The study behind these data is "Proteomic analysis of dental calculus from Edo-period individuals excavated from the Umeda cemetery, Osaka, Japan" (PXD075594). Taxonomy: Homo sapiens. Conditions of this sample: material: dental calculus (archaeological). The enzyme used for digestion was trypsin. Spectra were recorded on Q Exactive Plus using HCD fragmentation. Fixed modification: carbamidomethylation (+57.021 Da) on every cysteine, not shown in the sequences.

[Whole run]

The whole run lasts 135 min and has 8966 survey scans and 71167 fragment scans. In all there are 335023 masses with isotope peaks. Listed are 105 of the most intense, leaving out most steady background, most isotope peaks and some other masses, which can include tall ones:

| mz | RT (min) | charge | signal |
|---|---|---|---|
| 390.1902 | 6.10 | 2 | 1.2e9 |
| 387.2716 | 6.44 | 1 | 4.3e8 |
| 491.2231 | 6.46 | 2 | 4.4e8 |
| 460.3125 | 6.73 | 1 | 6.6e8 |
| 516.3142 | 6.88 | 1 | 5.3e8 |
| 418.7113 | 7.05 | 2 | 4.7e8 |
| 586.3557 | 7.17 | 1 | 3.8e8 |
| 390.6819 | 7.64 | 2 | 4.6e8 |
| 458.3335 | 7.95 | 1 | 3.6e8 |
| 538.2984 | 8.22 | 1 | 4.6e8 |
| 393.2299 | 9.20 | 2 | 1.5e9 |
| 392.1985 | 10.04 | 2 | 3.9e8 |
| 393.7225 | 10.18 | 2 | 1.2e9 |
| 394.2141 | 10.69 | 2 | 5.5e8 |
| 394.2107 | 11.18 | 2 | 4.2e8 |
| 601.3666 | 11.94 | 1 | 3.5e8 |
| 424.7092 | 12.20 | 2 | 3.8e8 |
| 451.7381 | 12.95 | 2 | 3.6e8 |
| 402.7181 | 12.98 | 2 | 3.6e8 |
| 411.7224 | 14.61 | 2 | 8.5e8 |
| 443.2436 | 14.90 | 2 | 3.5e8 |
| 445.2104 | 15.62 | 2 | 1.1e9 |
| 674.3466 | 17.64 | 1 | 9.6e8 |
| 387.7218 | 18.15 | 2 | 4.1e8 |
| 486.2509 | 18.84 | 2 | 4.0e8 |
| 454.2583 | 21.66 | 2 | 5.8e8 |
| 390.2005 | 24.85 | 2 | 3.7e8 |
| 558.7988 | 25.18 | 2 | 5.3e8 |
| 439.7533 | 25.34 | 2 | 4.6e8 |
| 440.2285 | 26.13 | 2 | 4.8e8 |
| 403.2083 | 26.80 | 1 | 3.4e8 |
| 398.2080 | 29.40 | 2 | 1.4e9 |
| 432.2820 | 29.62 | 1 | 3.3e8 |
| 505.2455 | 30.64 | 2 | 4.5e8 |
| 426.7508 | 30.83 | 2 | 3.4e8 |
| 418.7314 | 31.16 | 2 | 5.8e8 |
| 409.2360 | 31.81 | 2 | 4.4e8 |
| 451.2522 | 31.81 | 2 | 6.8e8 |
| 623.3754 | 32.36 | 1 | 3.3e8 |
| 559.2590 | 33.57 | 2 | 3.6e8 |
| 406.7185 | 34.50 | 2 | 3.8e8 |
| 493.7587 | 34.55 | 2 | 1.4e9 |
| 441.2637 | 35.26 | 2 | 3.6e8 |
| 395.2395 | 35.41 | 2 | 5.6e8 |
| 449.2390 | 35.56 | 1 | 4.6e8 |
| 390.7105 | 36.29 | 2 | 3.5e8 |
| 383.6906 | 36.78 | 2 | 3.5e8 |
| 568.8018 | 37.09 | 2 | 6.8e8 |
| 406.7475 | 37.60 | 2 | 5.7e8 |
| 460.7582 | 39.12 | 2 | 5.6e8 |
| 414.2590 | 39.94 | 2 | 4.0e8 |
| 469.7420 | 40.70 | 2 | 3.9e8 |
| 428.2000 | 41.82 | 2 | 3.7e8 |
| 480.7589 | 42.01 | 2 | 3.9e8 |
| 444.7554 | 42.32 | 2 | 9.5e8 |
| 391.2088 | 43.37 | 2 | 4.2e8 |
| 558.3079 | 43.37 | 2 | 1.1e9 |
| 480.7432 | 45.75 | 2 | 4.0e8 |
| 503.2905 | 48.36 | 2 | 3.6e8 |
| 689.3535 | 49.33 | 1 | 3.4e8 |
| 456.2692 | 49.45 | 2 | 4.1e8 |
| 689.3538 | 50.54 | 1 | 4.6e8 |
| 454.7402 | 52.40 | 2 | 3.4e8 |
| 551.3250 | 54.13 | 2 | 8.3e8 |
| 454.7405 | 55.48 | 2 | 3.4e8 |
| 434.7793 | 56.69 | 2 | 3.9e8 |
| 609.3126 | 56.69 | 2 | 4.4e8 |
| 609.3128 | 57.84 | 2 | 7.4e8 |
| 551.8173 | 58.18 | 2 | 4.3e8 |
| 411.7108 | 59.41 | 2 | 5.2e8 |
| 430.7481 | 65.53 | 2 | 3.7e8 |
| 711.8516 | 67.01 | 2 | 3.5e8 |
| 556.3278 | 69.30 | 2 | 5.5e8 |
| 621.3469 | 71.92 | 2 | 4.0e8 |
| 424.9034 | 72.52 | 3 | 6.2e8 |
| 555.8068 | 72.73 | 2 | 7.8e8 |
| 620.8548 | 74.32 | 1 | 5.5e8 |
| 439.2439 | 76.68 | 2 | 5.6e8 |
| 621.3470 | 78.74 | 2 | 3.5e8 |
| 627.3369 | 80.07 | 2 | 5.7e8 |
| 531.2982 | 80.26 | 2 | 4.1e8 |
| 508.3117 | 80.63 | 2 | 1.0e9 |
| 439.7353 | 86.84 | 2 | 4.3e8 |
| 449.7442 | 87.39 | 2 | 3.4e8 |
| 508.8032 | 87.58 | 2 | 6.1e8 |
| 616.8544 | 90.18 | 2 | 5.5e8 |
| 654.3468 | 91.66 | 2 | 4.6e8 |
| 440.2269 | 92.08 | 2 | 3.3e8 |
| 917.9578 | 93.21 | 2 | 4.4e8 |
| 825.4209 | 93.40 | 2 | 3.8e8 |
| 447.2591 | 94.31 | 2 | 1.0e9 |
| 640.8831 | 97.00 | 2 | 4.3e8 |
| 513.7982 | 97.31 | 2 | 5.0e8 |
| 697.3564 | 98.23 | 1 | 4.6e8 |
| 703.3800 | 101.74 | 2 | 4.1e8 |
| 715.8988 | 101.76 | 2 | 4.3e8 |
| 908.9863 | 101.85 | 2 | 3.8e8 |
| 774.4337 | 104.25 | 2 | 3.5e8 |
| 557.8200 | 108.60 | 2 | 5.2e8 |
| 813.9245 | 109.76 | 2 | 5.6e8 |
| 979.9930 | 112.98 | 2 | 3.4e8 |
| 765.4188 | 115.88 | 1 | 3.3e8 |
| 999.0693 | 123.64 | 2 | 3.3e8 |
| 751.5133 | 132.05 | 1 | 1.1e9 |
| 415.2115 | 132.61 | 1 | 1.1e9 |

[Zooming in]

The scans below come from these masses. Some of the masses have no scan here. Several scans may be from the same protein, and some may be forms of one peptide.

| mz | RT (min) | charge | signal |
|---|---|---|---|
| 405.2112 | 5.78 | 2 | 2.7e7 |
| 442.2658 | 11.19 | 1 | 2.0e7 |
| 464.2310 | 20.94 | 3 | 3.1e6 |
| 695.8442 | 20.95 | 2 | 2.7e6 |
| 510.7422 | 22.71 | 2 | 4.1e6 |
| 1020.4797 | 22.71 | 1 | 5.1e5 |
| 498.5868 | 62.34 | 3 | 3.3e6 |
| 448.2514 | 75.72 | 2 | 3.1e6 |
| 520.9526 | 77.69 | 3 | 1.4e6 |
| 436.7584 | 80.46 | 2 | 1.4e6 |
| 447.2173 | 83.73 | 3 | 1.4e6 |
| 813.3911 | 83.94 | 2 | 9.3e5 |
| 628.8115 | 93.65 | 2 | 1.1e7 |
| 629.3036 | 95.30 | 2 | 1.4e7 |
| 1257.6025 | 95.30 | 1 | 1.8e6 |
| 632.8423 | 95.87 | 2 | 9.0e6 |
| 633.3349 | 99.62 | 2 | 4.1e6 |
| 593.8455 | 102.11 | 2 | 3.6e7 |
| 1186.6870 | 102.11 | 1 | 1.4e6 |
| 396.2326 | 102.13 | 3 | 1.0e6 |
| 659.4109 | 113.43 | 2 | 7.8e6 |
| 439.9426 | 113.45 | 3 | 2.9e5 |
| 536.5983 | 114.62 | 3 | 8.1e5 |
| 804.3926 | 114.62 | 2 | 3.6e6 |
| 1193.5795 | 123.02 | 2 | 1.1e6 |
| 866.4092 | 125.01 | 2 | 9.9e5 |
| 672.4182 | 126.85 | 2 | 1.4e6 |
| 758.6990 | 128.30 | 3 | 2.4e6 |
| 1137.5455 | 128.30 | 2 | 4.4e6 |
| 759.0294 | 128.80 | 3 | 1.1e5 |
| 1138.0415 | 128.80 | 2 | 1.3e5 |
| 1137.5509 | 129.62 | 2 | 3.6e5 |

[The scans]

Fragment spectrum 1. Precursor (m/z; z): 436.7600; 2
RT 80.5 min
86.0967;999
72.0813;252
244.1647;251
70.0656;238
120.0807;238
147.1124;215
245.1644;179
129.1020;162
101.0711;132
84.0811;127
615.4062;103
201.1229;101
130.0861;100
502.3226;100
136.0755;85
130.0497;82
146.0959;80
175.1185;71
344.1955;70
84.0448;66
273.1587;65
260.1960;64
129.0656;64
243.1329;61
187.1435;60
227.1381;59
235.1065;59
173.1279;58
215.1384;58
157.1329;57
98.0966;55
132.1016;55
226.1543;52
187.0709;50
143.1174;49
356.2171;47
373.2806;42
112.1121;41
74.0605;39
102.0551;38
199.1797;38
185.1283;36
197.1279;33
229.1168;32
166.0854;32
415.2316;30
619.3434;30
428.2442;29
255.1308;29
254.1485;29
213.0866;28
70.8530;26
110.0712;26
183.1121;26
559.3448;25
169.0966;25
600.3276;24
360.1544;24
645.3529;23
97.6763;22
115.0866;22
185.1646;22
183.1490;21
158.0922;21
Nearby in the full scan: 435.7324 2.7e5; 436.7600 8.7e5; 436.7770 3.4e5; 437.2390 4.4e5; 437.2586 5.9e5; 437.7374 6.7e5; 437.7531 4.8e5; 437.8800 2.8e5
Sequence: Q[+0.9840]GALELIK [very high, 98%]
Source protein: Complement C3 (C3, P01024)
Matched peaks: 84.0448 imm(E-18) | 84.0811 imm(K-17) | 86.0967 imm(L/I) | 102.0551 a1 | 129.1020 y1-18 | 130.0861 y1-17 | 147.1124 y1 | 187.0709 b2 | 260.1960 y2 | 356.2171 int LEL | 373.2806 y3 | 428.2442 parent-17^2 | 502.3226 y4 | 615.4062 y5

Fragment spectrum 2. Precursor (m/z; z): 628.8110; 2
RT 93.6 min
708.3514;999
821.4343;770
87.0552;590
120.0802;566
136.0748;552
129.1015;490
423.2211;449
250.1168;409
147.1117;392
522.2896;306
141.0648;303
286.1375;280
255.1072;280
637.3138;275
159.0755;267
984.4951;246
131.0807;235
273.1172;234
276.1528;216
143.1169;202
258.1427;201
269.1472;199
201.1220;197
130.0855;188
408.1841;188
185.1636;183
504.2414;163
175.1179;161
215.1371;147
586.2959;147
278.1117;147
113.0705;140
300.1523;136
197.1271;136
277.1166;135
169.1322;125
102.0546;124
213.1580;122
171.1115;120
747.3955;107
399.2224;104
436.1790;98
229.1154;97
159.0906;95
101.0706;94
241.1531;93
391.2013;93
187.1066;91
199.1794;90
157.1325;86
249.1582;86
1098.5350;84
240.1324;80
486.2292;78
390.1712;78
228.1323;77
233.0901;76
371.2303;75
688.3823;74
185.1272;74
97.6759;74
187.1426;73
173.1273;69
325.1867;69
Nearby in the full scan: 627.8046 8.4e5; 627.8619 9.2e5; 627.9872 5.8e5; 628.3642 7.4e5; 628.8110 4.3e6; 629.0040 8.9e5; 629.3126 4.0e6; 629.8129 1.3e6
Sequence: GTNYLADVFEK [very high, 99%]
Source protein: Protein S100-A7 (S100A7, P31151)
Matched peaks: 87.0552 imm(N) | 102.0546 imm(E) | 120.0802 imm(F) | 129.1015 y1-18 | 130.0855 y1-17 | 131.0807 a2 | 136.0748 imm(Y) | 141.0648 b2-18 | 147.1117 y1 | 157.1325 int LA-28 | 159.0755 b2 | 185.1272 int LA | 250.1168 int NY-28 | 255.1072 b3-18 | 258.1427 y2-18 | 273.1172 b3 | 276.1528 y2 | 277.1166 int FE | 278.1117 int NY | 286.1375 int ADV | 300.1523 int LAD | 399.2224 int LADV | 408.1841 a4 | 423.2211 y3 | 436.1790 b4 | 522.2896 y4 | 637.3138 y5 | 708.3514 y6 | 821.4343 y7 | 984.4951 y8 | 1098.5350 y9

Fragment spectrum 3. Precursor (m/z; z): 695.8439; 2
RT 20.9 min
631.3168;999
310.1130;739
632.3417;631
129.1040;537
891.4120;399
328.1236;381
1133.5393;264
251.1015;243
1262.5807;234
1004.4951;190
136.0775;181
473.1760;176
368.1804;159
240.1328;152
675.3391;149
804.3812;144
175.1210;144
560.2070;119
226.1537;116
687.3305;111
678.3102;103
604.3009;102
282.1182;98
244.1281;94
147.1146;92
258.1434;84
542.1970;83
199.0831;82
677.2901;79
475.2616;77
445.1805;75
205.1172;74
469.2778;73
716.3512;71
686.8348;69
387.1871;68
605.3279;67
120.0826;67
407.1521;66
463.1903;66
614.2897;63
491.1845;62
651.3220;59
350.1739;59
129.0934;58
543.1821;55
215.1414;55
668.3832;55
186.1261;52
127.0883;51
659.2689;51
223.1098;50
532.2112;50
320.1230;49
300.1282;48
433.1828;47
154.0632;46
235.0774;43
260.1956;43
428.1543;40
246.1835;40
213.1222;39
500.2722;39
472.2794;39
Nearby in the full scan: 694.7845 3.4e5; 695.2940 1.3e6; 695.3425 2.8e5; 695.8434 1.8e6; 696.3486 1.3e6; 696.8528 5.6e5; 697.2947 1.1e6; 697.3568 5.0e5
Sequence: KQ[+0.9840]ELSEAEQATR [very high, 99%]
Source protein: Complement C3 (C3, P01024)
Matched peaks: 175.1210 y1 | 240.1328 b2-18 | 258.1434 b2 | 387.1871 b3 | 475.2616 y4 | 500.2722 b4 | 604.3009 y5 | 675.3391 y6 | 686.8348 parent-18^2 | 687.3305 parent-17^2 | 804.3812 y7 | 891.4120 y8 | 1004.4951 y9 | 1133.5393 y10 | 1262.5807 y11

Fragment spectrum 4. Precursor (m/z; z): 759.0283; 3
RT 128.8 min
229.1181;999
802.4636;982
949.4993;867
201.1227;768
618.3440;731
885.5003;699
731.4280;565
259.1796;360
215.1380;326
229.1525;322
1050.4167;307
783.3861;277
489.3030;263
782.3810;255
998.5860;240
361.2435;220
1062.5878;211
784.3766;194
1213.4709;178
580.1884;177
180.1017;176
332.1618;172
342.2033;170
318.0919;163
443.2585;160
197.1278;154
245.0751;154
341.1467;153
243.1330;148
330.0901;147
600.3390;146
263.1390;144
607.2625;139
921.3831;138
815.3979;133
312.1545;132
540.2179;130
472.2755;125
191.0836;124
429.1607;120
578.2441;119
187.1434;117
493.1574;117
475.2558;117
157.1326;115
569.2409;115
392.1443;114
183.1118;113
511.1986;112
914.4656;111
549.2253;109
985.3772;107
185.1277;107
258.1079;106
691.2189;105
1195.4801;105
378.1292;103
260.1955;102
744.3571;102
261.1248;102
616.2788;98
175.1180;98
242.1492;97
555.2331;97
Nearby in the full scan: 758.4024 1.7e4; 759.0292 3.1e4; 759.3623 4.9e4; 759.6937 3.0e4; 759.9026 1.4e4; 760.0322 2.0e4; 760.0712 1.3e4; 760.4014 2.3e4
Sequence: VQ[+0.9840]LSN[+0.9840]DFDEYIM[+15.9949]AIEQTIK [very high, 98%]
Source protein: Complement C3 (C3, P01024)
Matched peaks: 157.1326 int AI-28 | 185.1277 int AI | 187.1434 int TI-28 | 197.1278 int TI-18 | 201.1227 a2 | 215.1380 int TI | 229.1181 b2 | 243.1330 int Q[+0.9840]L | 245.0751 int DE | 258.1079 int EQ | 260.1955 y2 | 261.1248 int IM[+15.9949] | 318.0919 int SN[+0.9840]D | 332.1618 int IM[+15.9949]A | 342.2033 b3 | 361.2435 y3 | 378.1292 int N[+0.9840]DF | 392.1443 int FDE | 472.2755 y4-17 | 475.2558 y8^2 | 489.3030 y4 | 493.1574 int N[+0.9840]DFD | 600.3390 y5-18 | 618.3440 y5 | 731.4280 y6 | 802.4636 y7 | 885.5003 y8-64 | 921.3831 b8 | 949.4993 y8 | 998.5860 y9-64 | 1050.4167 b9 | 1062.5878 y9 | 1195.4801 b10-18 | 1213.4709 b10

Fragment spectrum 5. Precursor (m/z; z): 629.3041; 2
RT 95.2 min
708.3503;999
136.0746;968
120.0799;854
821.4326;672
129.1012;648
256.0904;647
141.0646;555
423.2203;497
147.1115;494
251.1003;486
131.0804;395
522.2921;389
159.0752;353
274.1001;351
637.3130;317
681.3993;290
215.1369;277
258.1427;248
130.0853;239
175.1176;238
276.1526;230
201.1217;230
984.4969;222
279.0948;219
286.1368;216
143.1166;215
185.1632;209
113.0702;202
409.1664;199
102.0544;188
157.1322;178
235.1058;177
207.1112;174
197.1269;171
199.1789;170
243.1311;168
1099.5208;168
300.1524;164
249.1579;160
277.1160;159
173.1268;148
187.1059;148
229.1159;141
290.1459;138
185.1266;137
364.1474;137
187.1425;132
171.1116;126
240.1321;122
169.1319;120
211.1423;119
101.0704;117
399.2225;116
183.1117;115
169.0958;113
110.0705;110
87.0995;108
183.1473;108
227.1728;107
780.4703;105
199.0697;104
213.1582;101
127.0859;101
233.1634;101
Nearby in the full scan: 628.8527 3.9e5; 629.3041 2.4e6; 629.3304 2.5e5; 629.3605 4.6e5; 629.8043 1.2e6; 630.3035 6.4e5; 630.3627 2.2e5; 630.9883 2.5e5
Compared with scan 2, this peptide measures about 0.99 Da heavier. Shared peaks include scan 2's y1, y2, y3, y4, y5, y6, y7 and y8. Moved by the same mass: scan 2's b3 to 274.1001, y9 to 1099.5208.
Sequence: GTN[+0.9840]YLADVFEK [very high, 99%]
Source protein: Protein S100-A7 (S100A7, P31151)
Matched peaks: 102.0544 imm(E) | 120.0799 imm(F) | 129.1012 y1-18 | 130.0853 y1-17 | 131.0804 a2 | 136.0746 imm(Y) | 141.0646 b2-18 | 147.1115 y1 | 157.1322 int LA-28 | 159.0752 b2 | 185.1266 int LA | 251.1003 int N[+0.9840]Y-28 | 256.0904 b3-18 | 258.1427 y2-18 | 274.1001 b3 | 276.1526 y2 | 277.1160 int FE | 279.0948 int N[+0.9840]Y | 286.1368 int ADV | 300.1524 int LAD | 399.2225 int LADV | 423.2203 y3 | 522.2921 y4 | 637.3130 y5 | 708.3503 y6 | 821.4326 y7 | 984.4969 y8 | 1099.5208 y9

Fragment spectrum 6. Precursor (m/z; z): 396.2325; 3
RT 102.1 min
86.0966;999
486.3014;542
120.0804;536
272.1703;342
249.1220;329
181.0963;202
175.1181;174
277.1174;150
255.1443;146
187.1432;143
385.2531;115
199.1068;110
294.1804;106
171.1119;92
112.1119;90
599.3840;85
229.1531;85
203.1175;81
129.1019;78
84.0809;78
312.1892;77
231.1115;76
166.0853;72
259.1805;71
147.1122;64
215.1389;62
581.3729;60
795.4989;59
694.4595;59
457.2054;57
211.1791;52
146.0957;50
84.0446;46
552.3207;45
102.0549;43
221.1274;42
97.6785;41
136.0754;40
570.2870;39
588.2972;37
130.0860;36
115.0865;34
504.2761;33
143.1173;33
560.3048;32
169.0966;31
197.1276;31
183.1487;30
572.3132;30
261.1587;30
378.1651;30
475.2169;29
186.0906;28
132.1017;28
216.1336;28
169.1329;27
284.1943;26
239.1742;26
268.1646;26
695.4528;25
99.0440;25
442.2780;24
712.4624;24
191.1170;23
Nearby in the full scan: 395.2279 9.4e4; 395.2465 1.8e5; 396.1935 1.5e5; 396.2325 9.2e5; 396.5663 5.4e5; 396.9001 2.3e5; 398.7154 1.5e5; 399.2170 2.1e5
Sequence: FQ[+0.9840]PTLLTLPR [very high, 98%]
Source protein: Plasma protease C1 inhibitor (SERPING1, P05155)
Matched peaks: 86.0966 imm(L/I) | 120.0804 imm(F) | 171.1119 int PT-28 | 175.1181 y1 | 181.0963 int PT-18 | 187.1432 int TL-28 | 197.1276 int TL-18 | 199.1068 int PT | 215.1389 int TL | 249.1220 a2 | 255.1443 y2-17 | 272.1703 y2 | 277.1174 b2 | 294.1804 int PTL-18 | 312.1892 int PTL | 385.2531 y3 | 457.2054 b4-18 | 475.2169 b4 | 486.3014 y4 | 560.3048 a5 | 570.2870 b5-18 | 581.3729 y5-18 | 588.2972 b5 | 599.3840 y5 | 694.4595 y6-18 | 712.4624 y6 | 795.4989 y7-18

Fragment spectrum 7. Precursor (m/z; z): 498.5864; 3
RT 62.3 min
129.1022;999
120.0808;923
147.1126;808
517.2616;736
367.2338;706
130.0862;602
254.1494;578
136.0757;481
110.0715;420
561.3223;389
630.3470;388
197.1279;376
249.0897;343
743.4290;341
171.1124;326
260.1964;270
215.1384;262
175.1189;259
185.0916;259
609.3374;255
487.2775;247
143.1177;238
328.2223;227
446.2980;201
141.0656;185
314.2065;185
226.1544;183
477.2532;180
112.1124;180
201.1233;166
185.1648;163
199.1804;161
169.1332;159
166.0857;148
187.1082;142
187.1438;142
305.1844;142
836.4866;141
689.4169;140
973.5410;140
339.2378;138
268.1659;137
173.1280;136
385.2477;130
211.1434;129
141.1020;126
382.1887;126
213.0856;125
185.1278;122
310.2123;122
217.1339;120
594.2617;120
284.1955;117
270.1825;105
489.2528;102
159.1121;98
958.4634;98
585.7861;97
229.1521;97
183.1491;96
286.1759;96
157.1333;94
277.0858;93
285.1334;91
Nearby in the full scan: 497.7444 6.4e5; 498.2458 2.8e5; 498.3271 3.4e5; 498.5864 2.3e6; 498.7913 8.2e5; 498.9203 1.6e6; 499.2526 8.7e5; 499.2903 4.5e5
Sequence: M[+15.9949]EPFHFKN[+0.9840]SVIK [very high, 99%]
Source protein: Plasma protease C1 inhibitor (SERPING1, P05155)
Matched peaks: 110.0715 imm(H) | 120.0808 imm(F) | 129.1022 y1-18 | 130.0862 y1-17 | 147.1126 y1 | 213.0856 b2-64 | 215.1384 y4-17^2 | 249.0897 a2 | 260.1964 y2 | 277.0858 b2 | 382.1887 int PFH | 446.2980 y4 | 477.2532 parent-64^3 | 487.2775 y8^2 | 561.3223 y5 | 609.3374 y10^2 | 689.4169 y6 | 836.4866 y7 | 973.5410 y8

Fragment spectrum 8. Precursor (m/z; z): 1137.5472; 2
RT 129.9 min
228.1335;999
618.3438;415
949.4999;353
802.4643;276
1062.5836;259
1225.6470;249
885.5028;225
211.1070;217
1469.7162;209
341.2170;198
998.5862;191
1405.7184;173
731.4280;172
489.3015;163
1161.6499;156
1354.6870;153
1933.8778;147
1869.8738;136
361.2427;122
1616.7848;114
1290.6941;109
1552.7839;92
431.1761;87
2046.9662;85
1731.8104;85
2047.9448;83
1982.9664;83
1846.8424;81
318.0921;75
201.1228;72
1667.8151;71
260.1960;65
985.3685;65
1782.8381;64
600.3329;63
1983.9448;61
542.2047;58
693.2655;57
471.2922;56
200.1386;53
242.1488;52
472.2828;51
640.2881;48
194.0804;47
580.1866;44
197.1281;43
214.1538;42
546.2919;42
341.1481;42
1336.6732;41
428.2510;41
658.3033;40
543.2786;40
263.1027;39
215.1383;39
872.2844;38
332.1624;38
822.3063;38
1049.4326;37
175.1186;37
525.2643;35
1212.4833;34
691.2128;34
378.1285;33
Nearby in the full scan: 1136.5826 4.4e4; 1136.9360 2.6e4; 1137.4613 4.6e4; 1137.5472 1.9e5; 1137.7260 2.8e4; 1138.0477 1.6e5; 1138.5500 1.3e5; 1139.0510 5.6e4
Against scan 4, this peptide measures about 0.98 Da lighter. Recurring here: that scan's y2, y3, y4, y5, y6, y7, y8 and y9. Moved by the same mass: scan 4's b2 to 228.1335, b3 to 341.2170, b9 to 1049.4326.
Sequence: VQLSN[+0.9840]DFDEYIM[+15.9949]AIEQTIK [very high, 99%]
Source protein: Complement C3 (C3, P01024)
Matched peaks: 197.1281 int TI-18 | 200.1386 a2 | 201.1228 int LS | 211.1070 b2-17 | 214.1538 int QL-28 | 215.1383 int TI | 228.1335 b2 | 242.1488 int QL | 260.1960 y2 | 263.1027 int DF | 318.0921 int SN[+0.9840]D | 332.1624 int IM[+15.9949]A | 341.2170 b3 | 361.2427 y3 | 378.1285 int N[+0.9840]DF | 428.2510 b4 | 431.1761 int LSN[+0.9840]D | 471.2922 y4-18 | 489.3015 y4 | 525.2643 b5-18 | 543.2786 b5 | 600.3329 y5-18 | 618.3438 y5 | 640.2881 b6-18 | 658.3033 b6 | 731.4280 y6 | 802.4643 y7 | 885.5028 y8-64 | 949.4999 y8 | 998.5862 y9-64 | 1049.4326 b9 | 1062.5836 y9 | 1161.6499 y10-64 | 1225.6470 y10 | 1290.6941 y11-64 | 1336.6732 y11-18 | 1354.6870 y11 | 1405.7184 y12-64 | 1469.7162 y12 | 1552.7839 y13-64 | 1616.7848 y13 | 1667.8151 y14-64 | 1731.8104 y14 | 1782.8381 y15-64 | 1846.8424 y15 | 1869.8738 y16-64 | 1933.8778 y16 | 1982.9664 y17-64 | 2046.9662 y17

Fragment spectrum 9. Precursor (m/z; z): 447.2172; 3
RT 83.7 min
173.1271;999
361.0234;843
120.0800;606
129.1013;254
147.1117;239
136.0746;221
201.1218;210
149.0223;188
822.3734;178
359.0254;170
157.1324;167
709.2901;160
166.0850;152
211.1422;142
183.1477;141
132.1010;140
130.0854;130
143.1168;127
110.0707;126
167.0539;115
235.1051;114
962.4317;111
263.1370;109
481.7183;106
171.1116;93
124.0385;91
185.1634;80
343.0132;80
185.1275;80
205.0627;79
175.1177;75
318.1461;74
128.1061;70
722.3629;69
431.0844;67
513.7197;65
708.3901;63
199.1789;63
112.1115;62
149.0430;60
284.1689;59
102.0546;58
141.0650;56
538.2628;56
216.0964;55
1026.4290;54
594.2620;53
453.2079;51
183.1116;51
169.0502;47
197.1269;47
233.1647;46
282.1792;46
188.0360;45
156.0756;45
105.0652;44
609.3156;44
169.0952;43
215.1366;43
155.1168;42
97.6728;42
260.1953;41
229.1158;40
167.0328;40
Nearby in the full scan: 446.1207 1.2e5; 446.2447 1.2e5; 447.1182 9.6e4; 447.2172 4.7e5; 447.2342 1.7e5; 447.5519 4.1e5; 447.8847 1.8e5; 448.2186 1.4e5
Sequence: SIIGM[+15.9949]IDM[+31.9898]FHK [high, 90%]
Source protein: Protein S100-A7 (S100A7, P31151) (or a close relative)
Matched peaks: 110.0707 imm(H) | 120.0800 imm(F) | 129.1013 y1-18 | 130.0854 y1-17 | 147.1117 y1 | 173.1271 a2 | 183.1116 b2-18 | 201.1218 b2 | 284.1689 y2 | 318.1461 int IGM[+15.9949] | 481.7183 y8-64^2 | 513.7197 y8^2 | 594.2620 y4 | 709.2901 y5 | 822.3734 y6 | 962.4317 y8-64 | 1026.4290 y8

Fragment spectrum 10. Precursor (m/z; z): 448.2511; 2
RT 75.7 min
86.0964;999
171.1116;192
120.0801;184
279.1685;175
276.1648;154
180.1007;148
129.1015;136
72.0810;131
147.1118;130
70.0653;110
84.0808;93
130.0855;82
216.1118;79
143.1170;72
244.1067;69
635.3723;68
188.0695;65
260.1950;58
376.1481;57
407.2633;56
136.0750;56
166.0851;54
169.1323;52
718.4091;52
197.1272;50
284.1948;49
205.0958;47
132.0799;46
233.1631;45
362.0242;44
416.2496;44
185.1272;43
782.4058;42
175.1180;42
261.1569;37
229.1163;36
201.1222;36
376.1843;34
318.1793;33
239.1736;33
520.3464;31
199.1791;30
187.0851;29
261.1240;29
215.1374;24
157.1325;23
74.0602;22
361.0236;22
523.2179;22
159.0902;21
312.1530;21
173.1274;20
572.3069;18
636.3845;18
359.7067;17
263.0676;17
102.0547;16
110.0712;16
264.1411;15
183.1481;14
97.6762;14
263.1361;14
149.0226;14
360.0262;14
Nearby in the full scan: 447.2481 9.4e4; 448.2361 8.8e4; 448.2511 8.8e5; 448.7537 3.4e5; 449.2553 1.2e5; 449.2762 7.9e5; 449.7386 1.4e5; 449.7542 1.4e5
Sequence: LM[+15.9949]N[+0.9840]IFLK [very high, 99%]
Source protein: Complement C3 (C3, P01024)
Matched peaks: 84.0808 imm(K-17) | 86.0964 imm(L/I) | 120.0801 imm(F) | 129.1015 y1-18 | 130.0855 y1-17 | 147.1118 y1 | 197.1272 b2-64 | 260.1950 y2 | 261.1240 b2 | 312.1530 b3-64 | 376.1481 b3 | 376.1843 int N[+0.9840]IF | 407.2633 y3 | 416.2496 parent-64^2 | 520.3464 y4 | 523.2179 int M[+15.9949]N[+0.9840]IF | 572.3069 b5-64 | 635.3723 y5 | 718.4091 y6-64 | 782.4058 y6

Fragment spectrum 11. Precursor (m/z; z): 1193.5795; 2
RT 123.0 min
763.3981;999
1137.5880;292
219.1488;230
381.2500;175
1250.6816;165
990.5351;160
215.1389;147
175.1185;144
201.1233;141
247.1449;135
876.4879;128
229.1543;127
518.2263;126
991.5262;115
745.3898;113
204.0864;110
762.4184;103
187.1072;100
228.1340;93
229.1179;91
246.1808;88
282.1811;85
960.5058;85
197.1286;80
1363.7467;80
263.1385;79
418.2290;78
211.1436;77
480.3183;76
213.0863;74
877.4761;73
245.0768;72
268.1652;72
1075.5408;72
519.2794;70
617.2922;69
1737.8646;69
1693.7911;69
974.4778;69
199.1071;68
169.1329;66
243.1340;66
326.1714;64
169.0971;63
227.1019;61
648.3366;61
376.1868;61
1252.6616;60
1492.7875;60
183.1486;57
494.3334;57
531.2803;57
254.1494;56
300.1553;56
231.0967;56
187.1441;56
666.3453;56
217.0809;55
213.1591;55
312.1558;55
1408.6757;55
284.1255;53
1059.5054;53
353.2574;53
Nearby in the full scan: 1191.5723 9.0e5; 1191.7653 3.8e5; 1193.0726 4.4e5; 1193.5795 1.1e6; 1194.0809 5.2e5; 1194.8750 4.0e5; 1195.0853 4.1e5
Sequence: FVESDADEELLFNIPFTGN[+0.9840]VK via the M+1 peak [high, 90%]
Source protein: PITH domain-containing protein 1 (PITHD1, Q9GZP4)
Matched peaks: 183.1486 int IP-28 | 201.1233 int VE-28 | 211.1436 int IP | 215.1389 int EL-28 | 217.0809 int ES | 219.1488 a2 | 228.1340 int NI | 229.1179 int VE | 229.1543 y2-17 | 243.1340 int EL | 245.0768 int DE | 246.1808 y2 | 247.1449 b2 | 376.1868 b3 | 418.2290 y4 | 518.2263 int PFTGN[+0.9840] | 519.2794 y5 | 617.2922 int PFTGN[+0.9840]V | 648.3366 y6-18 | 666.3453 y6 | 745.3898 y7-18 | 763.3981 y7 | 876.4879 y8 | 990.5351 y9 | 1137.5880 y10 | 1250.6816 y11 | 1363.7467 y12 | 1492.7875 y13

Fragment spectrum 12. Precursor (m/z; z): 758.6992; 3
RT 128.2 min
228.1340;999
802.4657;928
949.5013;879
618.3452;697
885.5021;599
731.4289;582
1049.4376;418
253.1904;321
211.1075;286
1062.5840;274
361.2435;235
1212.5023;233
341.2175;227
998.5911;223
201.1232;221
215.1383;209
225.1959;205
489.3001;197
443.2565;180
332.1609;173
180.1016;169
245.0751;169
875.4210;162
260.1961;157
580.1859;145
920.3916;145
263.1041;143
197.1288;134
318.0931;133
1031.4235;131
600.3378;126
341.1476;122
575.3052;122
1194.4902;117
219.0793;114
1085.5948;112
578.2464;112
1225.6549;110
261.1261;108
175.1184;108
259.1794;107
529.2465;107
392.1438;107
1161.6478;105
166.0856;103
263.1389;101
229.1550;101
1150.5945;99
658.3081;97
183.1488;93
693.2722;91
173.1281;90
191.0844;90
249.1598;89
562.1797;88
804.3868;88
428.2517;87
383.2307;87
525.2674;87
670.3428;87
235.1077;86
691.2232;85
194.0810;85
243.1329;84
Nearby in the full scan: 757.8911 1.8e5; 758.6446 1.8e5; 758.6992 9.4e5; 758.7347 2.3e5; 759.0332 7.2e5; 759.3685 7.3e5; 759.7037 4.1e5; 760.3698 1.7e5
Same neutral mass as scan 8, in a different charge state, but 2 min earlier. Recurring here: that scan's y3, y4, y5, y6, y7, y8, y9 and y10.
Sequence: VQLSN[+0.9840]DFDEYIM[+15.9949]AIEQTIK [high, 95%]
Source protein: Complement C3 (C3, P01024)
Matched peaks: 173.1281 int LS-28 | 191.0844 int M[+15.9949]A-28 | 197.1288 int TI-18 | 201.1232 int LS | 211.1075 b2-17 | 215.1383 int TI | 219.0793 int M[+15.9949]A | 228.1340 b2 | 235.1077 int DF-28 | 243.1329 int IE | 245.0751 int DE | 260.1961 y2 | 261.1261 int IM[+15.9949] | 263.1041 int DF | 318.0931 int SN[+0.9840]D | 332.1609 int IM[+15.9949]A | 341.2175 b3 | 361.2435 y3 | 392.1438 int FDE | 428.2517 b4 | 489.3001 y4 | 525.2674 b5-18 | 600.3378 y5-18 | 618.3452 y5 | 658.3081 b6 | 731.4289 y6 | 802.4657 y7 | 885.5021 y8-64 | 920.3916 b8 | 949.5013 y8 | 998.5911 y9-64 | 1031.4235 b9-18 | 1049.4376 b9 | 1062.5840 y9 | 1161.6478 y10-64 | 1194.4902 b10-18 | 1212.5023 b10 | 1225.6549 y10

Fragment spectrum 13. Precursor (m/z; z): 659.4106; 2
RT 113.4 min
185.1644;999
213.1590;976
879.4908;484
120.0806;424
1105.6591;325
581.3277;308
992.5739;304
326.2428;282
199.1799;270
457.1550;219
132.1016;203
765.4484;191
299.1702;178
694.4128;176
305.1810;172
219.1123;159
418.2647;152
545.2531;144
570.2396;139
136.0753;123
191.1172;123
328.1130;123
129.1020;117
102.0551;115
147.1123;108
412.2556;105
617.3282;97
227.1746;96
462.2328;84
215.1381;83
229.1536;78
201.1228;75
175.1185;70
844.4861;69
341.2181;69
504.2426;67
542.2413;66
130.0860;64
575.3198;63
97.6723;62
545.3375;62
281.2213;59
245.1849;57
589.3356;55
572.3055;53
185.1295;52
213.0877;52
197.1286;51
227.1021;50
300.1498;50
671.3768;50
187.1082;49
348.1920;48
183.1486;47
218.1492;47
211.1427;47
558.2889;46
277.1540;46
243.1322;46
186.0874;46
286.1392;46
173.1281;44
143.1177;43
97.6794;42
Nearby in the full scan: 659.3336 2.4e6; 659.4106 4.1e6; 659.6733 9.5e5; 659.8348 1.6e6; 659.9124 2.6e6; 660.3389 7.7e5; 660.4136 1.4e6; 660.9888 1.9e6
Sequence: LVLLNAIYLSAK [very high, 99%]
Source protein: Plasma protease C1 inhibitor (SERPING1, P05155)
Matched peaks: 129.1020 y1-18 | 130.0860 y1-17 | 136.0753 imm(Y) | 147.1123 y1 | 185.1295 int AI | 185.1644 a2 | 186.0874 int NA | 199.1799 int LL-28 | 201.1228 y2-17 | 213.1590 b2 | 218.1492 y2 | 227.1746 int LL | 277.1540 int IY | 299.1702 int LNA | 305.1810 y3 | 326.2428 b3 | 341.2181 int LLN | 348.1920 int AIY | 412.2556 int LLNA | 418.2647 y4 | 462.2328 int NAIY | 581.3277 y5 | 694.4128 y6 | 765.4484 y7 | 879.4908 y8 | 992.5739 y9 | 1105.6591 y10

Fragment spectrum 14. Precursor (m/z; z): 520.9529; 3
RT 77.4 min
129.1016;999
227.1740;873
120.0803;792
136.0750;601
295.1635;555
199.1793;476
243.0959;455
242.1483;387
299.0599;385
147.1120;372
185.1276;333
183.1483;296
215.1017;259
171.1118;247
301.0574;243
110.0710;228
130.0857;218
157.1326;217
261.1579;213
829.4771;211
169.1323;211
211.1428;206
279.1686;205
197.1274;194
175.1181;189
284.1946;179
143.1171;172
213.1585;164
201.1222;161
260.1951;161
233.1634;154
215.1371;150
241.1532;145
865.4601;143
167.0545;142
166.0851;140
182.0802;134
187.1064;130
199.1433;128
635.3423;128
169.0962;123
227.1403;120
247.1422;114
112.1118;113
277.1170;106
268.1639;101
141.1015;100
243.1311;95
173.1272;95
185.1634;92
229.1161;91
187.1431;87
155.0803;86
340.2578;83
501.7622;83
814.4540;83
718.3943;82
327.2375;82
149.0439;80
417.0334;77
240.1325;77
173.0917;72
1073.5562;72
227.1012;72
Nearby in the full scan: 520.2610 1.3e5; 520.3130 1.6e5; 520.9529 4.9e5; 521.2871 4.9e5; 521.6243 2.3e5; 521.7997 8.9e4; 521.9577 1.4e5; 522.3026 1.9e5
Sequence: KYPVAHFIDQ[+0.9840]TLK [high, 90%]
Source protein: Plasma protease C1 inhibitor (SERPING1, P05155)
Matched peaks: 110.0710 imm(H) | 120.0803 imm(F) | 129.1016 y1-18 | 130.0857 y1-17 | 136.0750 imm(Y) | 147.1120 y1 | 260.1951 y2 | 268.1639 int PVA | 501.7622 y8^2 | 635.3423 y11^2 | 718.3943 y6 | 865.4601 y7 | 1073.5562 y9

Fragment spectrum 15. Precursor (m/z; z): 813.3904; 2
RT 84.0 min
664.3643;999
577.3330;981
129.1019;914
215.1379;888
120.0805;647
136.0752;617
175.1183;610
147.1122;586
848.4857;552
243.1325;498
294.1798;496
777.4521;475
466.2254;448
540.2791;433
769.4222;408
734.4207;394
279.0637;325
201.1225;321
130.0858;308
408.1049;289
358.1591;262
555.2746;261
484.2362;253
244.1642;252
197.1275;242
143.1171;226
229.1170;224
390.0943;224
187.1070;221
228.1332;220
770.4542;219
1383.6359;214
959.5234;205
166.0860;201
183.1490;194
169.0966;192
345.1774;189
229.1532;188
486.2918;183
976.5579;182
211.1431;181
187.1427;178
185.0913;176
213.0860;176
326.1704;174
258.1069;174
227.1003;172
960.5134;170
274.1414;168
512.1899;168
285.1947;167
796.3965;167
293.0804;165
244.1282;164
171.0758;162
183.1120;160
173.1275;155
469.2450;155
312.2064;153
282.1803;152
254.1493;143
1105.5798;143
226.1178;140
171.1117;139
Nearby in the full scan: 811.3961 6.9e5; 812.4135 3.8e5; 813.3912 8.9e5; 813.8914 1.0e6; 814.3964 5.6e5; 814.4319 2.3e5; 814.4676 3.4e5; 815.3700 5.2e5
Sequence: LEDM[+31.9898]EQALSPSVFK [high, 90%]
Source protein: Plasma protease C1 inhibitor (SERPING1, P05155)
Matched peaks: 120.0805 imm(F) | 129.1019 y1-18 | 130.0858 y1-17 | 147.1122 y1 | 215.1379 a2 | 243.1325 b2 | 294.1798 y2 | 358.1591 b3 | 390.0943 int EDM[+31.9898]-18 | 408.1049 int EDM[+31.9898] | 577.3330 y5 | 664.3643 y6 | 777.4521 y7 | 848.4857 y8 | 959.5234 y9-17 | 1105.5798 y10 | 1383.6359 y12

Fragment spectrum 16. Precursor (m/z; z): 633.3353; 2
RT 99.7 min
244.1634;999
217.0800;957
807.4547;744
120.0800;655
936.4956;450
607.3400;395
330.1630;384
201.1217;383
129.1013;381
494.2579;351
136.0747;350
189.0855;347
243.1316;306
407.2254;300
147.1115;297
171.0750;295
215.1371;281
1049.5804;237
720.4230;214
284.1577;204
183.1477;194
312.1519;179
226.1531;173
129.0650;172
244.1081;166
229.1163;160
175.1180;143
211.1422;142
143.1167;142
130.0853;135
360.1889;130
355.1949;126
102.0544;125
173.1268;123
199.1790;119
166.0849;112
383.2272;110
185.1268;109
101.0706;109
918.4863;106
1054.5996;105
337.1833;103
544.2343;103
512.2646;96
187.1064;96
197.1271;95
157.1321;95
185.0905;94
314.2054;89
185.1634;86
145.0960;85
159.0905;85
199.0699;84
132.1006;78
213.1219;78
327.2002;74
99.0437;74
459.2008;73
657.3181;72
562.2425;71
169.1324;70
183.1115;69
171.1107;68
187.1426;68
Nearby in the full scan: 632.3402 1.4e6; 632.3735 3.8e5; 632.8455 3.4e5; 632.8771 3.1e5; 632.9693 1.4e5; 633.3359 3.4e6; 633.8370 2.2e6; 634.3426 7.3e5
Sequence: TN[+0.9840]LESILSYPK [very high, 99%]
Source protein: Plasma protease C1 inhibitor (SERPING1, P05155)
Matched peaks: 102.0544 imm(E) | 129.1013 y1-18 | 130.0853 y1-17 | 136.0747 imm(Y) | 147.1115 y1 | 173.1268 int SI-28 | 183.1115 int SI-18 | 189.0855 a2 | 199.0699 b2-18 | 201.1217 int SI | 215.1371 int LE-28 | 217.0800 b2 | 226.1531 y2-18 | 229.1163 int N[+0.9840]L | 243.1316 int LE | 244.1634 y2 | 312.1519 b3-18 | 314.2054 int SIL | 330.1630 b3 | 407.2254 y3 | 459.2008 b4 | 494.2579 y4 | 607.3400 y5 | 720.4230 y6 | 807.4547 y7 | 918.4863 y8-18 | 936.4956 y8 | 1049.5804 y9

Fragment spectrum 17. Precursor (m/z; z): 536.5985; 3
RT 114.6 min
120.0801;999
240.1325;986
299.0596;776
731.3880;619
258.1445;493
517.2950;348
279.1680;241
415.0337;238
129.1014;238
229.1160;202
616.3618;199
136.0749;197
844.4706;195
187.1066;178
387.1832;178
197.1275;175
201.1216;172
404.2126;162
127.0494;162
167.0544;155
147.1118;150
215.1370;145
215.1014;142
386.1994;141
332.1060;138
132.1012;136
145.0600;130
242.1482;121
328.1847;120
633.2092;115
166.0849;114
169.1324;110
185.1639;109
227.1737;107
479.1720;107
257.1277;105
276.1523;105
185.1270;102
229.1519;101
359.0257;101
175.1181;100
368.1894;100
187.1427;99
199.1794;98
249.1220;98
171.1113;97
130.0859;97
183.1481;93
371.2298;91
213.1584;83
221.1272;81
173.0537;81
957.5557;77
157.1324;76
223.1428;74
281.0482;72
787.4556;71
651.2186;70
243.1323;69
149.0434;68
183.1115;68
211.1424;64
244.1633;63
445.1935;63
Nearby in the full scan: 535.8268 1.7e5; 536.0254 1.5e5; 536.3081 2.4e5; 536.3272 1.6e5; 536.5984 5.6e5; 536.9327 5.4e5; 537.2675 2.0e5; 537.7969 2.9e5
Sequence: GDFTDDIIDVIQEK [very high, 99%]
Source protein: Density-regulated protein (DENR, O43583)
Matched peaks: 120.0801 imm(F) | 129.1014 y1-18 | 130.0859 y1-17 | 145.0600 a2 | 147.1118 y1 | 173.0537 b2 | 258.1445 y2-18 | 276.1523 y2 | 328.1847 int IDV | 332.1060 int TDD | 386.1994 y3-18 | 387.1832 y3-17 | 404.2126 y3 | 479.1720 int DFTD | 517.2950 y4 | 616.3618 y5 | 633.2092 b6-18 | 651.2186 b6 | 731.3880 y6 | 844.4706 y7 | 957.5557 y8

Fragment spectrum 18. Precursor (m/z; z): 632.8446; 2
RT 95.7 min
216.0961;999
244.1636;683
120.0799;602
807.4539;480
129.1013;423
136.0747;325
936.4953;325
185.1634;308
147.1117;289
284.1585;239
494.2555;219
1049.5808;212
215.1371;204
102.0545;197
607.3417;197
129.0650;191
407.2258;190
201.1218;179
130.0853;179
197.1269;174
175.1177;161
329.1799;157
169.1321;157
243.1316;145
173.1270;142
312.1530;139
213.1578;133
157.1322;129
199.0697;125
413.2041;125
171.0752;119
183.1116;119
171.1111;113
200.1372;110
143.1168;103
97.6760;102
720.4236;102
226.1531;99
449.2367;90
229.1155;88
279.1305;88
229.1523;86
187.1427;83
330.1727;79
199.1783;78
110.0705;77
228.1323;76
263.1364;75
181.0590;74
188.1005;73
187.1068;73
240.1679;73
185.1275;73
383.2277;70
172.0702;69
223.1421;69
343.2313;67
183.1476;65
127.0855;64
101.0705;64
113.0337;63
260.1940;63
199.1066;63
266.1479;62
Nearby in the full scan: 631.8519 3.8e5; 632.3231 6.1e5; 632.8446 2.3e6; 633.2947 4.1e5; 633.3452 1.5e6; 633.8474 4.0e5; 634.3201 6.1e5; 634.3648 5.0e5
Against scan 16, this peptide measures about 0.98 Da lighter. Recurring here: scan 16's y2, y3, y4, y5, y6, y7, y8 and y9. Shifted by that mass: that scan's b2 to 216.0961, b3 to 329.1799.
Sequence: TNLESILSYPK [very high, 99%]
Source protein: Plasma protease C1 inhibitor (SERPING1, P05155)
Matched peaks: 102.0545 imm(E) | 129.1013 y1-18 | 130.0853 y1-17 | 136.0747 imm(Y) | 147.1117 y1 | 173.1270 int SI-28 | 183.1116 int SI-18 | 188.1005 a2 | 199.0697 b2-17 | 200.1372 int NL-28 | 201.1218 int SI | 215.1371 int LE-28 | 216.0961 b2 | 226.1531 y2-18 | 228.1323 int NL | 243.1316 int LE | 244.1636 y2 | 312.1530 b3-17 | 329.1799 b3 | 407.2258 y3 | 494.2555 y4 | 607.3417 y5 | 720.4236 y6 | 807.4539 y7 | 936.4953 y8 | 1049.5808 y9

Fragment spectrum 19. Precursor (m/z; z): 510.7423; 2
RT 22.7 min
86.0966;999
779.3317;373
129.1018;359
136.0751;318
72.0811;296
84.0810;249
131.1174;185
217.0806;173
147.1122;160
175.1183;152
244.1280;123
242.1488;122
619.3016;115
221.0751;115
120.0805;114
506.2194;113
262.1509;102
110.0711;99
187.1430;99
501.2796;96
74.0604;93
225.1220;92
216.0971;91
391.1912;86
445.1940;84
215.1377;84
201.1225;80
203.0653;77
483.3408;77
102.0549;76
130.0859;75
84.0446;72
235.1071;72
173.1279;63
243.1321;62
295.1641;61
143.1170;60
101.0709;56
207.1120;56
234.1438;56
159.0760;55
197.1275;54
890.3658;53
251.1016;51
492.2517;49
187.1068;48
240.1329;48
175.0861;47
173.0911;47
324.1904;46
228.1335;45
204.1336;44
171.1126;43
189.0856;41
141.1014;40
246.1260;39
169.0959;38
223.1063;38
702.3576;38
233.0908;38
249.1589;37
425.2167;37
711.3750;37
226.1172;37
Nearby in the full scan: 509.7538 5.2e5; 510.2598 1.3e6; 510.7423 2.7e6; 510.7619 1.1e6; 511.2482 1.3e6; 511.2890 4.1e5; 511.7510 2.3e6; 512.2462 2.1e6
Sequence: LQCLN[+0.9840]ESR [very high, 99%]
Source protein: PITH domain-containing protein 1 (PITHD1, Q9GZP4)
Matched peaks: 84.0446 imm(E-18) | 86.0966 imm(L/I) | 101.0709 imm(Q) | 102.0549 imm(E) | 175.1183 y1 | 225.1220 b2-17 | 242.1488 b2 | 262.1509 y2 | 391.1912 y3 | 445.1940 y7-18^2 | 506.2194 y4 | 619.3016 y5 | 779.3317 y6 | 890.3658 y7-17

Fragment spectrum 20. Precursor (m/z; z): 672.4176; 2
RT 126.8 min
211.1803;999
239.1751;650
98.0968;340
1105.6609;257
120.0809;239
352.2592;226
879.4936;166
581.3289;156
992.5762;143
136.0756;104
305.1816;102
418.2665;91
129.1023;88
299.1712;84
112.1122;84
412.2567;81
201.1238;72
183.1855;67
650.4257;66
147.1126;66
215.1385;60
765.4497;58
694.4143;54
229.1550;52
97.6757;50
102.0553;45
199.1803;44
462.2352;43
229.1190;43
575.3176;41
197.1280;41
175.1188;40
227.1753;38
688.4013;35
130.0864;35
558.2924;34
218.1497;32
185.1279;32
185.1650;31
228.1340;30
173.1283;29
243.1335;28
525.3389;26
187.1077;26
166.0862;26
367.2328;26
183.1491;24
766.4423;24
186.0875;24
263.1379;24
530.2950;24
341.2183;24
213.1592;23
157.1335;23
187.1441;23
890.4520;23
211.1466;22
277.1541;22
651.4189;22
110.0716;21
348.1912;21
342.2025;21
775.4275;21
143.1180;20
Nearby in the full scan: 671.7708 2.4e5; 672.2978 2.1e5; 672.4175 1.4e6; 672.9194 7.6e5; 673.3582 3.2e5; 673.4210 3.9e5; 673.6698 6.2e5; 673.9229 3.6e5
Compared with scan 13, this peptide measures about 26.01 Da heavier. Shared peaks include scan 13's y3, y4, y5, y6, y7, y8, y9 and y10. Moved by the same mass: scan 13's b2 to 239.1751, b3 to 352.2592.
Sequence: [+26.0157]-LVLLNAIYLSAK [high, 85%]; or another sequence or form [very low, 15%]
Source protein: Plasma protease C1 inhibitor (SERPING1, P05155)
Matched peaks: 112.1122 a1 | 129.1023 y1-18 | 130.0864 y1-17 | 136.0756 imm(Y) | 147.1126 y1 | 157.1335 int AI-28 | 185.1279 int AI | 185.1650 int VL-28 | 186.0875 int NA | 199.1803 int LL-28 | 201.1238 y2-17 | 211.1803 a2 | 213.1592 int VL | 218.1497 y2 | 227.1753 int LL | 228.1340 int LN | 239.1751 b2 | 277.1541 int IY | 299.1712 int LNA | 305.1816 y3 | 341.2183 int LLN | 348.1912 int AIY | 352.2592 b3 | 412.2567 int LLNA | 418.2665 y4 | 462.2352 int NAIY | 581.3289 y5 | 650.4257 b6 | 694.4143 y6 | 765.4497 y7 | 879.4936 y8 | 992.5762 y9 | 1105.6609 y10

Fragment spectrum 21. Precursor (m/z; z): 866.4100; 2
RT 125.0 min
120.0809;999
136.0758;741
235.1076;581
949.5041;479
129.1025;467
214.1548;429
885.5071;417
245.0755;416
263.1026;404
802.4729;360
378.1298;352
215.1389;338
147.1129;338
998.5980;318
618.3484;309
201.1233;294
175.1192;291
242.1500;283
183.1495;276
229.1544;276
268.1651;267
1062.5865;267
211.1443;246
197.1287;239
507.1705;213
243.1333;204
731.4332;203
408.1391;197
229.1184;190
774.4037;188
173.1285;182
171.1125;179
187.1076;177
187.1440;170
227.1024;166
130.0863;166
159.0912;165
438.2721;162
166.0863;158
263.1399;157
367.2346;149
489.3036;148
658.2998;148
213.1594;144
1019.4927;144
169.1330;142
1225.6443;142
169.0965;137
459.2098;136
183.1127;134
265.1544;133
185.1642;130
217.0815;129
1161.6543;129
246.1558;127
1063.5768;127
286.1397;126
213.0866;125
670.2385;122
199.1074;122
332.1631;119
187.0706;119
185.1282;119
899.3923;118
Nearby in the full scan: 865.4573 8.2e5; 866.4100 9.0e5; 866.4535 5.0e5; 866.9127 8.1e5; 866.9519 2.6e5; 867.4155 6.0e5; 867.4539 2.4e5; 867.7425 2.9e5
Against scan 12, this peptide measures about 542.27 Da lighter. Recurring here: scan 12's y4, y5, y6, y7, y8, y9 and y10. Shifted by that mass: that scan's b8 to 378.1298 (b3 here), b9 to 507.1705 (b4 here), b10 to 670.2385 (b5 here).
Sequence: DFDEYIM[+15.9949]AIEQTIK [very high, 99%]
Source protein: Complement C3 (C3, P01024)
Matched peaks: 120.0809 imm(F) | 129.1025 y1-18 | 130.0863 y1-17 | 136.0758 imm(Y) | 147.1129 y1 | 235.1076 a2 | 263.1026 b2 | 332.1631 int IM[+15.9949]A | 378.1298 b3 | 408.1391 int DEY | 489.3036 y4 | 507.1705 b4 | 618.3484 y5 | 670.2385 b5 | 731.4332 y6 | 802.4729 y7 | 885.5071 y8-64 | 949.5041 y8 | 1062.5865 y9 | 1161.6543 y10-64 | 1225.6443 y10

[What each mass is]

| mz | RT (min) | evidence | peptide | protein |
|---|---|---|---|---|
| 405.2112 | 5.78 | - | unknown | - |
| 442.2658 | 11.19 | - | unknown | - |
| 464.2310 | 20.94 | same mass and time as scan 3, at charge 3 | KQ[+0.9840]ELSEAEQATR | C3 |
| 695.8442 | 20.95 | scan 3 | KQ[+0.9840]ELSEAEQATR | C3 |
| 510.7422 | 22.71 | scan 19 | LQCLN[+0.9840]ESR | PITHD1 |
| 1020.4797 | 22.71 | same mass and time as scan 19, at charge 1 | LQCLN[+0.9840]ESR | PITHD1 |
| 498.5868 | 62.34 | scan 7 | M[+15.9949]EPFHFKN[+0.9840]SVIK | SERPING1 |
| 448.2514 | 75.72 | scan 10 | LM[+15.9949]N[+0.9840]IFLK | C3 |
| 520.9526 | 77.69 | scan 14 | KYPVAHFIDQ[+0.9840]TLK | SERPING1 |
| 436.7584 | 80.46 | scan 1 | Q[+0.9840]GALELIK | C3 |
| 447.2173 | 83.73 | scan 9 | SIIGM[+15.9949]IDM[+31.9898]FHK | S100A7 (or a close relative) |
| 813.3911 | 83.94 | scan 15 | LEDM[+31.9898]EQALSPSVFK | SERPING1 |
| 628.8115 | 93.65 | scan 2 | GTNYLADVFEK | S100A7 |
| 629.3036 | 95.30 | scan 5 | GTN[+0.9840]YLADVFEK | S100A7 |
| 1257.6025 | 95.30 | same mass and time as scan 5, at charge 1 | GTN[+0.9840]YLADVFEK | S100A7 |
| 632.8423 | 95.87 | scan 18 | TNLESILSYPK | SERPING1 |
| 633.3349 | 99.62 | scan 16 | TN[+0.9840]LESILSYPK | SERPING1 |
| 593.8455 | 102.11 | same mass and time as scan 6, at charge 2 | FQ[+0.9840]PTLLTLPR | SERPING1 |
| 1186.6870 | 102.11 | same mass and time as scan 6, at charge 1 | FQ[+0.9840]PTLLTLPR | SERPING1 |
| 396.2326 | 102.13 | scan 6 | FQ[+0.9840]PTLLTLPR | SERPING1 |
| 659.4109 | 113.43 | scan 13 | LVLLNAIYLSAK | SERPING1 |
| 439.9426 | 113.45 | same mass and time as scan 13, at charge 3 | LVLLNAIYLSAK | SERPING1 |
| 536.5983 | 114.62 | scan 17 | GDFTDDIIDVIQEK | DENR |
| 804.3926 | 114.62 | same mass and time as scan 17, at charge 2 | GDFTDDIIDVIQEK | DENR |
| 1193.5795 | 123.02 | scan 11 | FVESDADEELLFNIPFTGN[+0.9840]VK via the M+1 peak | PITHD1 |
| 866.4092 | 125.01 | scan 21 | DFDEYIM[+15.9949]AIEQTIK | C3 |
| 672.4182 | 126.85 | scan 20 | [+26.0157]-LVLLNAIYLSAK | SERPING1 |
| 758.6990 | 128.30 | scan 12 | VQLSN[+0.9840]DFDEYIM[+15.9949]AIEQTIK | C3 |
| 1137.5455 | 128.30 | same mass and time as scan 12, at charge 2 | VQLSN[+0.9840]DFDEYIM[+15.9949]AIEQTIK | C3 |
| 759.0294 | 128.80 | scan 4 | VQ[+0.9840]LSN[+0.9840]DFDEYIM[+15.9949]AIEQTIK | C3 |
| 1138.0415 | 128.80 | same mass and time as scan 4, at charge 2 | VQ[+0.9840]LSN[+0.9840]DFDEYIM[+15.9949]AIEQTIK | C3 |
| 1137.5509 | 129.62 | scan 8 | VQLSN[+0.9840]DFDEYIM[+15.9949]AIEQTIK | C3 |

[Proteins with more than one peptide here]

- Scans 1, 3, 4, 8, 10, 12 and 21: 5 peptides of Complement C3 (C3, P01024). These scans cover residues 428-439, 790-796, 1043-1050 and 1552-1570 of its 1663 residues.
- Scans 2, 5 and 9: 2 peptides of Protein S100-A7 (S100A7, P31151). These scans cover residues 9-19 and 51-61 of its 101 residues. 1 of the peptides could also come from a close relative.
- Scans 6, 7, 13, 14, 15, 16, 18 and 20: 6 peptides of Plasma protease C1 inhibitor (SERPING1, P05155). These scans cover residues 191-201, 287-298, 310-321, 329-341, 367-380 and 391-400 of its 500 residues.
- Scans 11 and 19: 2 peptides of PITH domain-containing protein 1 (PITHD1, Q9GZP4). These scans cover residues 40-47 and 67-87 of its 211 residues.